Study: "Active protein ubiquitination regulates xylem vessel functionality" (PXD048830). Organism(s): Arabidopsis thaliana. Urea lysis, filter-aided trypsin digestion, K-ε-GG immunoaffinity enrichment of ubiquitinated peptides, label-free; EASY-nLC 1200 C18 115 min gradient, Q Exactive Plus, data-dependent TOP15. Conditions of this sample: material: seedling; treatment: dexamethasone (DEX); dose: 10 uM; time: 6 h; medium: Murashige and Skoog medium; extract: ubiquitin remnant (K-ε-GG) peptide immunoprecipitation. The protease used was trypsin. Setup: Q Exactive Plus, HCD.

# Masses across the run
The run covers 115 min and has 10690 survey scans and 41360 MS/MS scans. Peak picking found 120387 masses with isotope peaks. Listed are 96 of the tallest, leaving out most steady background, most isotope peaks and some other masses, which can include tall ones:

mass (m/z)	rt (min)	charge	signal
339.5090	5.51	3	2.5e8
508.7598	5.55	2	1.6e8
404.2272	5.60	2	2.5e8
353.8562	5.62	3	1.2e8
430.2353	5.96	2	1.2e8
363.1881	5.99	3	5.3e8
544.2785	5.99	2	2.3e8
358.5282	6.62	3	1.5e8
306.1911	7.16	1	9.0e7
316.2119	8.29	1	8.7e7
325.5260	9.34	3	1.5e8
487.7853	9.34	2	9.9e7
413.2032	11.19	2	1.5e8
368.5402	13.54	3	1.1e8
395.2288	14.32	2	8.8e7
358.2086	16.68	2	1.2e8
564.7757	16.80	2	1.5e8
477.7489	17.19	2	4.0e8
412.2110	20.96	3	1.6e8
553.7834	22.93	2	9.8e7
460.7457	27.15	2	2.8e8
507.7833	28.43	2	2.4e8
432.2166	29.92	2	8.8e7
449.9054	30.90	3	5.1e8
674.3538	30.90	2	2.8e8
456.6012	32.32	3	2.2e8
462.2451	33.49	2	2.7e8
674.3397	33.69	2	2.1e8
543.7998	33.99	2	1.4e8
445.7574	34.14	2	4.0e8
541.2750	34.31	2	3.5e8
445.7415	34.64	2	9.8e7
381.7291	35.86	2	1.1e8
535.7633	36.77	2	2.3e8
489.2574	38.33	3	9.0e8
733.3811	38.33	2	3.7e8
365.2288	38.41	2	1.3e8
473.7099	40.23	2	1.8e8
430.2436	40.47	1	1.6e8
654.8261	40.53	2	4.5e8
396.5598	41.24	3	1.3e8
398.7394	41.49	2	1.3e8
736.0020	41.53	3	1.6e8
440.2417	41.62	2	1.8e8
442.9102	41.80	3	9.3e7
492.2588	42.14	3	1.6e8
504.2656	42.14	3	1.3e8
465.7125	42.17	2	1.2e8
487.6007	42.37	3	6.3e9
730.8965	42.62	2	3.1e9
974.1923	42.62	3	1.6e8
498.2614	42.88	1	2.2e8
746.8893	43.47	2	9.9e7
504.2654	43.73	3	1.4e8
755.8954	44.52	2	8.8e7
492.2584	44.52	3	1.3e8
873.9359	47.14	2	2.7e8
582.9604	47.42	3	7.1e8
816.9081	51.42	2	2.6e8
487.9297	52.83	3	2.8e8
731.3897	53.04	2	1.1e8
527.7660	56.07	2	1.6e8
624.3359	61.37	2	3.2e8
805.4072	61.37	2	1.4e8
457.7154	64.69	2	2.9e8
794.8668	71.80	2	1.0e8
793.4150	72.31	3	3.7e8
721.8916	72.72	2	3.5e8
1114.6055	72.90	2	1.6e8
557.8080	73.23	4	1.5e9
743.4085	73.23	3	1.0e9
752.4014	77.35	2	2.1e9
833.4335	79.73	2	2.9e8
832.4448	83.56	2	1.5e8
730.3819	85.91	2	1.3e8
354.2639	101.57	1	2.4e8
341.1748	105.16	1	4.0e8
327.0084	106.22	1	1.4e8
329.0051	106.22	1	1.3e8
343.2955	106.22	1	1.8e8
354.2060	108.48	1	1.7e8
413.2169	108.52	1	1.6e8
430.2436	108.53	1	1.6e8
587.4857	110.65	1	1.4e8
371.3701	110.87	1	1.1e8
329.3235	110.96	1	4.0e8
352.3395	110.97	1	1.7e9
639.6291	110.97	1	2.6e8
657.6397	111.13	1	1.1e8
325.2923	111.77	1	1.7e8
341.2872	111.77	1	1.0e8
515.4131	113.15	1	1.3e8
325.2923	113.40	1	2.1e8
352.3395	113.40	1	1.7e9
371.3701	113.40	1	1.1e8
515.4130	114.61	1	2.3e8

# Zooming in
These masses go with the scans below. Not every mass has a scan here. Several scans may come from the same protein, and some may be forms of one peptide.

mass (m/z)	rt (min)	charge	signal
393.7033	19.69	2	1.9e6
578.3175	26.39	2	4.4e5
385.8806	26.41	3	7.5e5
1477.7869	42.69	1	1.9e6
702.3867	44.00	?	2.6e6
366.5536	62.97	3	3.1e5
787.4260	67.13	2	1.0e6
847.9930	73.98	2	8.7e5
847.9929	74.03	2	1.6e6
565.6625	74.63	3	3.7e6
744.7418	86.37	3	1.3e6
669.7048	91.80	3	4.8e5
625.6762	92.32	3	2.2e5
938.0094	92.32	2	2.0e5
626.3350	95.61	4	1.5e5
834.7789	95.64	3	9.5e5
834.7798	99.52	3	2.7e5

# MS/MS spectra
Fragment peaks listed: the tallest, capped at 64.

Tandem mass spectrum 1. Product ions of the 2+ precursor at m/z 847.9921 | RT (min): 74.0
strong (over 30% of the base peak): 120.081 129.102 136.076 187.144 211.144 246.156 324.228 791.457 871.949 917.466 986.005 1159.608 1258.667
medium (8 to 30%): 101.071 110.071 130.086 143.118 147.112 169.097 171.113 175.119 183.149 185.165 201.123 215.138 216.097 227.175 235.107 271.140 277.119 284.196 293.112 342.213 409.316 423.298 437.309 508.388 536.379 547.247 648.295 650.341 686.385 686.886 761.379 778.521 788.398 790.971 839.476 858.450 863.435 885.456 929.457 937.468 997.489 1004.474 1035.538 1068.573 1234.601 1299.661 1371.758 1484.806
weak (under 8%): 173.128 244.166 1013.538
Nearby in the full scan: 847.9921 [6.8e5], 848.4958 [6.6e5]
What each peak is: y1 +R = 175.12, y2 +A = 246.16, y5 +GED = 547.25, y6 +T = 648.30, y7 +L = 761.38, y9 +GV = 917.47, y10 +K[+114.0429] = 1159.61, y11 +V = 1258.67, y12 +L = 1371.76, y12^2 = 686.39, y14^2 +PI = 791.46, b2 +LP = 211.14, b3 +I = 324.23, b4 +L = 437.31, b5 +V = 536.38, b6 +K[+114.0429] = 778.52, a2 = 183.15, a4 = 409.32, a5 = 508.39, precursor-17^2 = 839.48, int. LT-28 = 187.14, int. LT = 215.14, int. IL = 227.18, int. VK[+114.0429] = 342.21, int. PILV = 423.30, y12^2+i = 686.89
Proposed peptide: LPILVK[+114.0429]GVLTGEDAR (confidence 0.99)

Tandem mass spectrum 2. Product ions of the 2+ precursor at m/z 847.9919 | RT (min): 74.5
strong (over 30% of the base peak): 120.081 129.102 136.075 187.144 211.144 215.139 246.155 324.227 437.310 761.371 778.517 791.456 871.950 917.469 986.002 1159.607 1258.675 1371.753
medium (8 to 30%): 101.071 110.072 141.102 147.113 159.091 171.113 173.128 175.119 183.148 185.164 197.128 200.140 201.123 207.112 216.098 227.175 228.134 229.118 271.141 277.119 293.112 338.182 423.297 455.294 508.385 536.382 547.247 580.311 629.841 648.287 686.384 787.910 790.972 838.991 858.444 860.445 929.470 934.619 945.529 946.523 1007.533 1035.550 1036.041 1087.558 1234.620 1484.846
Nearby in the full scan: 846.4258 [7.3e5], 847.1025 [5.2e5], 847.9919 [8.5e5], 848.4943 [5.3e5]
The same precursor as scan 1. The peaks in common include that scan's y6, y7, y9, y10, y11, y12, y12^2 and y14^2.
What each peak is: y1 +R = 175.12, y2 +A = 246.16, y5 +GED = 547.25, y6 +T = 648.29, y7 +L = 761.37, y8 +V = 860.45, y9 +G = 917.47, y10 +K[+114.0429] = 1159.61, y10^2 = 580.31, y11 +V = 1258.68, y11^2 = 629.84, y12 +L = 1371.75, y12^2 = 686.38, y13 +I = 1484.85, y14^2 +P = 791.46, b2 +LP = 211.14, b3 +I = 324.23, b4 +L = 437.31, b5 +V = 536.38, b6 +K[+114.0429] = 778.52, b8 +GV = 934.62, a2 = 183.15, a5 = 508.39, precursor-18^2 = 838.99, int. LT-28 = 187.14, int. LT-18 = 197.13, int. LT = 215.14, int. IL = 227.18, int. PILV = 423.30, int. LVK[+114.0429] = 455.29
Proposed peptide: LPILVK[+114.0429]GVLTGEDAR (confidence 0.99)

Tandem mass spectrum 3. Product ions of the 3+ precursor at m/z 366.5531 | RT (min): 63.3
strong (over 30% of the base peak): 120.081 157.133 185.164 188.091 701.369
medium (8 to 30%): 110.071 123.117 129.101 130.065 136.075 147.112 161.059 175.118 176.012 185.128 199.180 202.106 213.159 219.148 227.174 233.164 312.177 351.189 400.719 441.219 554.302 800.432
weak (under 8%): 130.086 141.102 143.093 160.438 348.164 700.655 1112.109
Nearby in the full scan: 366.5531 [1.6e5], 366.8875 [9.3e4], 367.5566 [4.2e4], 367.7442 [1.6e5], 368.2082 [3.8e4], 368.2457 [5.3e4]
What each peak is: y1 +R = 175.12, y2 +H = 312.18, y3 +E = 441.22, y4 +I = 554.30, y5 +F = 701.37, y5^2 = 351.19, y6 +V = 800.43, y6^2 = 400.72, b2 +AL = 185.13, a2 = 157.13, int. LV-28 = 185.16, int. LL-28 = 199.18, int. LV = 213.16, int. LL = 227.17, H immonium = 110.07, F immonium = 120.08
Proposed peptide: ALLVFIEHR (confidence 0.85) / LVALFLEHR (confidence 0.10)
The evidence is split between these peptides.

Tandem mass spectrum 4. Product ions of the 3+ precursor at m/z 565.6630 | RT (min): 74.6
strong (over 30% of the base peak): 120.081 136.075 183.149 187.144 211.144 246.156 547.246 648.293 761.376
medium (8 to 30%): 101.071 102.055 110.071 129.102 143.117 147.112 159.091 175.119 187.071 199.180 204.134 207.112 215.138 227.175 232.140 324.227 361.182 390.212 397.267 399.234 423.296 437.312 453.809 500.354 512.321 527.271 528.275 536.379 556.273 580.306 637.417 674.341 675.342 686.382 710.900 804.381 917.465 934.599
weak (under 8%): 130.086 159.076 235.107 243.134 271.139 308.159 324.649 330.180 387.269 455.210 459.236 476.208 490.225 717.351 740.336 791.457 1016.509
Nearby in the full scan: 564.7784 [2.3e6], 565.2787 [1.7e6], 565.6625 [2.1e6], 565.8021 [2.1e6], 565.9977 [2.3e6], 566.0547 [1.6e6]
The same neutral mass as scan 2, in a different charge state and at about the same time. Shared peaks include scan 2's y2, y5, y6, y7, y9, y10^2, y12^2 and y14^2.
What each peak is: y1 +R = 175.12, y2 +A = 246.16, y3 +D = 361.18, y4 +E = 490.23, y5 +G = 547.25, y6 +T = 648.29, y6^2 = 324.65, y7 +L = 761.38, y9 +GV = 917.47, y9^2 = 459.24, y10^2 +K[+114.0429] = 580.31, y12^2 +LV = 686.38, y14^2 +PI = 791.46, b2 +LP = 211.14, b3 +I = 324.23, b4 +L = 437.31, b5 +V = 536.38, b8 +K[+114.0429]GV = 934.60, a2 = 183.15, int. TG = 159.08, int. GE = 187.07, int. LT-28 = 187.14, int. IL-28 = 199.18, int. LT = 215.14, int. IL = 227.18, int. VK[+114.0429]G = 399.23, int. PILV = 423.30, int. LVK[+114.0429]G = 512.32, E immonium = 102.06
Proposed peptide: LPILVK[+114.0429]GVLTGEDAR (confidence 0.99)

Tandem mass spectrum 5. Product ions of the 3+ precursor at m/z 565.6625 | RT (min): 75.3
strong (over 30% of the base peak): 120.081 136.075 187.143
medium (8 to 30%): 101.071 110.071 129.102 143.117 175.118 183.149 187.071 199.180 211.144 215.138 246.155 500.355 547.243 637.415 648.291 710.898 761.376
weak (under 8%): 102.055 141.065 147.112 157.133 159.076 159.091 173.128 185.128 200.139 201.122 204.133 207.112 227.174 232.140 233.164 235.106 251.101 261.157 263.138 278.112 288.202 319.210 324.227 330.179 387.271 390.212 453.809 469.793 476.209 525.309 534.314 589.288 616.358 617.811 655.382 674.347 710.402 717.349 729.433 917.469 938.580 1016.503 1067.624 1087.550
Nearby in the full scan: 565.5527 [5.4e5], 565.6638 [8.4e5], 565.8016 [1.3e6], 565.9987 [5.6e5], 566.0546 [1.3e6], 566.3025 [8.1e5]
The same precursor as scan 4. The peaks in common include that scan's b2, b3, y1, y2, y5, y6, y7 and y9.
What each peak is: y1 +R = 175.12, y2 +A = 246.16, y5 +GED = 547.24, y6 +T = 648.29, y7 +L = 761.38, y9 +GV = 917.47, b2 +LP = 211.14, b3 +I = 324.23, a2 = 183.15, E immonium = 102.06
Proposed peptide: LPILVK[+114.0429]GVLTGEDAR (confidence 0.99)

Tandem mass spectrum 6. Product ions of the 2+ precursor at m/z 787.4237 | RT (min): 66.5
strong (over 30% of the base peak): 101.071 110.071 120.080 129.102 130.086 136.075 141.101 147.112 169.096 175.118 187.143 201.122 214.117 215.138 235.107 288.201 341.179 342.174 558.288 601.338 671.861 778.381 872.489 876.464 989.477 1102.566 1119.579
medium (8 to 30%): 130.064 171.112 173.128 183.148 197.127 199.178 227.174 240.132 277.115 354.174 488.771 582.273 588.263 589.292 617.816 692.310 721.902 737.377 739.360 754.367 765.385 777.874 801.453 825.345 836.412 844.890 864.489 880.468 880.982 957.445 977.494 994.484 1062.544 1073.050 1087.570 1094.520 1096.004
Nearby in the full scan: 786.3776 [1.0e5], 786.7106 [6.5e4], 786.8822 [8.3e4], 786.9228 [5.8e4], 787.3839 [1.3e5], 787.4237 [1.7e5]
What each peak is: nothing assigned
Proposed peptide: no reliable match

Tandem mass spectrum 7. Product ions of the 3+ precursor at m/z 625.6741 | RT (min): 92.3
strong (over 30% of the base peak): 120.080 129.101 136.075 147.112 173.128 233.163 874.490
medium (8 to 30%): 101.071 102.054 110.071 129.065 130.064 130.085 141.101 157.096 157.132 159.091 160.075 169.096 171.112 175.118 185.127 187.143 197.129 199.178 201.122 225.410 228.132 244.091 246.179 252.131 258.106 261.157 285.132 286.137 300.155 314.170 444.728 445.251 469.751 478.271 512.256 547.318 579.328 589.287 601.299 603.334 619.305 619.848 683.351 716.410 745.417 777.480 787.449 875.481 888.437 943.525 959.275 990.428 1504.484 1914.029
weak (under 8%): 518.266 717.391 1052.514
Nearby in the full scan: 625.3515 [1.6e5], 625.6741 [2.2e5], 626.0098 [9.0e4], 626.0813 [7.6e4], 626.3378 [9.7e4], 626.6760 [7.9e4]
What each peak is: y1 +K = 147.11, y2 +V = 246.18, y3^2 +V = 173.13, y5 +EE = 603.33, y6 +L = 716.41, y7 +A = 787.45, y8 +S = 874.49, b5 = 619.31, b8 +PAT = 888.44, y1-18 = 129.10, y1-17 = 130.09, y12-18^2 = 619.85, b5-18 = 601.30, a1 = 101.07, int. ALE = 314.17, E immonium = 102.05, Y immonium = 136.08
Proposed peptide: QLDYVPATISALEEVVK (confidence 0.99)

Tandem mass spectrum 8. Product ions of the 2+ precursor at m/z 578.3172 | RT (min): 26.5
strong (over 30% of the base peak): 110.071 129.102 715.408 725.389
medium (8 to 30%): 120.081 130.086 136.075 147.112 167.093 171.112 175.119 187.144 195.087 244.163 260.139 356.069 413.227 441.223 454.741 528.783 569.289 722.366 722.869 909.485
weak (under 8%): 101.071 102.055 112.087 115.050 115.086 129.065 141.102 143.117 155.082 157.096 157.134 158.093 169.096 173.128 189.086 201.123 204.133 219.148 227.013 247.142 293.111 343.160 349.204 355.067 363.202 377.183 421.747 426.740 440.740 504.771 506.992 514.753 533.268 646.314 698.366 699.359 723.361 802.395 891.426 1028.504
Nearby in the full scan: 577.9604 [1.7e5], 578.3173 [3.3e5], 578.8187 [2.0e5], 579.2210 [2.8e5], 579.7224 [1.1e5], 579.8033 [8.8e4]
What each peak is: y1 +R = 175.12, y7 = 715.41, y8^2 +H = 426.74, y9 +G = 909.49, y10^2 +F = 528.78, b2 +VF = 247.14, b4 +GH = 441.22, b9^2 = 440.74, y1-17 = 158.09, y7-18^2 = 349.20, a2 = 219.15, a4 = 413.23, H immonium = 110.07, R-17 immonium = 112.09, F immonium = 120.08
Proposed peptide: VFGHPASIATR (confidence 0.90)

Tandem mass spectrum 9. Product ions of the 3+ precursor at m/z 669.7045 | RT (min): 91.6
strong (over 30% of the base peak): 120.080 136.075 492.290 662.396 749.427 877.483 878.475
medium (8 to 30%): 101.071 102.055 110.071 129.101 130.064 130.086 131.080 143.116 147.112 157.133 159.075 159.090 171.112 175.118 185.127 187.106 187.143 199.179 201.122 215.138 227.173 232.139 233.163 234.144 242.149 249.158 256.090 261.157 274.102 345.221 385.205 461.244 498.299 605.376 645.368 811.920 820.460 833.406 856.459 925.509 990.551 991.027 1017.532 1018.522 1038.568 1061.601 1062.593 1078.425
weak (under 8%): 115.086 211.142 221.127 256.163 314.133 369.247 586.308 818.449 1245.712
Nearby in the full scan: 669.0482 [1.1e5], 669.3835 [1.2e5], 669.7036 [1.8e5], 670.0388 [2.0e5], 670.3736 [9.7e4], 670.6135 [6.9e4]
What each peak is: y1 +R = 175.12, y2 +G = 232.14, y3 +I = 345.22, y4 +F = 492.29, y5 +I = 605.38, y6 +G = 662.40, y7 +S = 749.43, y8 +A = 820.46, y9 +G = 877.48, y10 +L = 990.55, y11 +A = 1061.60, y13 +AL = 1245.71, b2 +GT = 159.08, b3 +D = 274.10, b7 = 833.41, b9 +LA = 1017.53, y6-17 = 645.37, b3-18 = 256.09, a2 = 131.08, int. LG-28 = 143.12, int. AL-28 = 157.13, int. LG = 171.11, int. AL = 185.13, int. IF-28 = 233.16, int. ALG = 242.15, int. ALA = 256.16, int. IF = 261.16, int. ALAL = 369.25, int. FK[+114.0429]A = 461.24, int. K[+114.0429]ALA = 498.30, F immonium = 120.08
Proposed peptide: GTDVFK[+114.0429]ALALGASGIFIGR (confidence 0.99)

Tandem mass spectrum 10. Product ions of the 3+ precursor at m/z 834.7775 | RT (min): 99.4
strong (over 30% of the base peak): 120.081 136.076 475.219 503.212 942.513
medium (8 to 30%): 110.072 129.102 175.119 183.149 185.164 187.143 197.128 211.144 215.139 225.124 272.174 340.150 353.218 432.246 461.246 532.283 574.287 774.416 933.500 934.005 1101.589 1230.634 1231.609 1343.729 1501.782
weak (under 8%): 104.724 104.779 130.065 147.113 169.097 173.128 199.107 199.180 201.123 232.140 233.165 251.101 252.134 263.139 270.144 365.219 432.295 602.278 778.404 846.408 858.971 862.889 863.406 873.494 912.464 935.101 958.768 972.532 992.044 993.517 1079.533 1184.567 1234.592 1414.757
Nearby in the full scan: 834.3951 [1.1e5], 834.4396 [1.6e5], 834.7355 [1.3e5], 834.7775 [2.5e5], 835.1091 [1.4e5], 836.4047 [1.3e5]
Compared with scan 7, this peptide measures about 627.31 Da heavier. Moved by the same mass: scan 7's y1 to 774.42 (y6 here), y2 to 873.49 (y7 here), y5 to 1230.63 (y10 here), y6 to 1343.73 (y11 here), y7 to 1414.76 (y12 here).
What each peak is: y1 +R = 175.12, y2 +G = 232.14, y4 +TQ = 461.25, y5 +A = 532.28, y6 +K[+114.0429] = 774.42, y7 +V = 873.49, y9 +EV = 1101.59, y10 +E = 1230.63, y11 +L = 1343.73, y12 +A = 1414.76, y13 +S = 1501.78, y17^2 = 942.51, y18^2 +V = 992.04, y17-18^2 = 933.50, y17-17^2 = 934.01, b2-17 = 225.12, b3-17 = 340.15, b4-17 = 503.21, b5-17 = 602.28, int. PA = 169.10, int. IS-28 = 173.13, int. TI-28 = 187.14, int. VP = 197.13, int. IS = 201.12, int. TI = 215.14, int. PAT-18 = 252.13, int. YV = 263.14, int. PAT = 270.14, int. DYVP = 475.22, Y immonium = 136.08
Proposed peptide: QLDYVPATISALEEVVK[+114.0429]ATQGR (confidence 0.99)

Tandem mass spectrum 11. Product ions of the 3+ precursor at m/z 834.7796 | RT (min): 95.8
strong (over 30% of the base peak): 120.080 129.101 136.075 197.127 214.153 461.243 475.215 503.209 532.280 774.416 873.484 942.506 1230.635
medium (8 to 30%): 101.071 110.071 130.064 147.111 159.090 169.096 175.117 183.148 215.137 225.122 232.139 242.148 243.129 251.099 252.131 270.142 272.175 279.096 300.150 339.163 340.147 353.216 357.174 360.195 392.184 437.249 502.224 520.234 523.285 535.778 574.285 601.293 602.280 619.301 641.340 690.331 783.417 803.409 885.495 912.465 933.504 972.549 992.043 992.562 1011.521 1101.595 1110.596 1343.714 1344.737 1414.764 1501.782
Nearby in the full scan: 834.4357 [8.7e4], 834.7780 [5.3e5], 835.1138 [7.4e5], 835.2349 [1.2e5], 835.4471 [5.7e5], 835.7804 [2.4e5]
Same precursor as scan 10, but 4 min earlier. Recurring here: that scan's y7, y9, y10, y11, y12, y13, y17^2 and y18^2.
What each peak is: y1 +R = 175.12, y2 +G = 232.14, y3 +Q = 360.20, y4 +T = 461.24, y5 +A = 532.28, y6 +K[+114.0429] = 774.42, y7 +V = 873.48, y7^2 = 437.25, y8 +V = 972.55, y9 +E = 1101.60, y10 +E = 1230.64, y11 +L = 1343.71, y12 +A = 1414.76, y13 +S = 1501.78, y17^2 = 942.51, y18^2 +V = 992.04, b2 +QL = 242.15, b3 +D = 357.17, b4 +Y = 520.23, b5 +V = 619.30, y17-18^2 = 933.50, b2-17 = 225.12, b3-18 = 339.16, b3-17 = 340.15, b4-18 = 502.22, b4-17 = 503.21, b5-18 = 601.29, b5-17 = 602.28, a1 = 101.07, a2 = 214.15, int. PA = 169.10, int. VP = 197.13, int. TI = 215.14, int. DY-28 = 251.10, int. PAT-18 = 252.13, int. PAT = 270.14, int. DY = 279.10, int. DYVP = 475.22, Y immonium = 136.08
Proposed peptide: QLDYVPATISALEEVVK[+114.0429]ATQGR (confidence 0.99)

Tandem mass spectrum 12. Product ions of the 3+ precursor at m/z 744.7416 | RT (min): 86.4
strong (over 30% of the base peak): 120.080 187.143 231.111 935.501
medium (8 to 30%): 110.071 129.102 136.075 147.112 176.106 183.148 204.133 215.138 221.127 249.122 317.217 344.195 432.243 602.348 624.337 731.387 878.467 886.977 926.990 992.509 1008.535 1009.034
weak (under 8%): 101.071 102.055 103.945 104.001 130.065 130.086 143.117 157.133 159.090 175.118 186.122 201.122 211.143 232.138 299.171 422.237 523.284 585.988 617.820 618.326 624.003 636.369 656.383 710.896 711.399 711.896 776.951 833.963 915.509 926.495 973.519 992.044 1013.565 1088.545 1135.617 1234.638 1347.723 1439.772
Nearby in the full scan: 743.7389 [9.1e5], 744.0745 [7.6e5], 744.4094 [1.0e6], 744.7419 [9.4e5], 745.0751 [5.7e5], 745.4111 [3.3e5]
What each peak is: y1 +K = 147.11, y2 +G = 204.13, y3 +L = 317.22, y4 +D = 432.24, y6 +GL = 602.35, y7 +E = 731.39, y10 +K[+114.0429]NF = 1234.64, y10^2 = 617.82, y11 +L = 1347.72, y15^2 = 886.98, y16^2 +P = 935.50, y16^3 = 624.00, y17^2 +L = 992.04, b2 +FT = 249.12, y1-18 = 129.10, y1-17 = 130.09, y2-18 = 186.12, y16-18^2 = 926.50, y16-17^2 = 926.99, b2-18 = 231.11, b3-18 = 344.20, a2 = 221.13, int. LP-28 = 183.15, int. TL-28 = 187.14, int. LP = 211.14, int. TL = 215.14, int. LPPN = 422.24, int. PPNLT = 523.28, int. PPNLTL = 636.37, E immonium = 102.06, F immonium = 120.08, y10^2+i = 618.33, y16^3+i = 624.34
Proposed peptide: FTLPPNLTLK[+114.0429]NFEGLDLGK as its M+1 isotope (confidence 0.99)

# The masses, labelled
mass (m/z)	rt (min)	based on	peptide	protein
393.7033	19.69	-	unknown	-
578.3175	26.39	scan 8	VFGHPASIATR	GSTF2
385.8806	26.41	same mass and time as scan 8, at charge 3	VFGHPASIATR	GSTF2
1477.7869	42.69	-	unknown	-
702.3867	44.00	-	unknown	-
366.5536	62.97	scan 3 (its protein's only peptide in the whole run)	ALLVFIEHR	Lysosomal Pro-X carboxypeptidase (A0A654EVN4) (rests on one peptide)
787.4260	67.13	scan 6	unknown	-
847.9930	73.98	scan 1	LPILVK[+114.0429]GVLTGEDAR	GLO1
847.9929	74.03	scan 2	LPILVK[+114.0429]GVLTGEDAR	GLO1
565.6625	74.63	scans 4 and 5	LPILVK[+114.0429]GVLTGEDAR	GLO1
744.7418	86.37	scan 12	FTLPPNLTLK[+114.0429]NFEGLDLGK as its M+1 isotope	GLO1 (or a close relative)
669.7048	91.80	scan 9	GTDVFK[+114.0429]ALALGASGIFIGR	GLO1 (or a close relative)
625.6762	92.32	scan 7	QLDYVPATISALEEVVK	GLO1 (or a close relative)
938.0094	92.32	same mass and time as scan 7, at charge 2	QLDYVPATISALEEVVK	GLO1 (or a close relative)
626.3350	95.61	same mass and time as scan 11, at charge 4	QLDYVPATISALEEVVK[+114.0429]ATQGR	GLO1 (or a close relative)
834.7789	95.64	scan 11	QLDYVPATISALEEVVK[+114.0429]ATQGR	GLO1 (or a close relative)
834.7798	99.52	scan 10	QLDYVPATISALEEVVK[+114.0429]ATQGR	GLO1 (or a close relative)

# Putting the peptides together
- Scans 1, 2, 4, 5, 7, 9, 10, 11 and 12: 5 peptides of Glycolate oxidase 1 (GLO1, Q9LRR9). These scans cover residues 172-190, 225-239, 258-279 and 291-309 of its 367 residues. 4 of the peptides could also come from a close relative.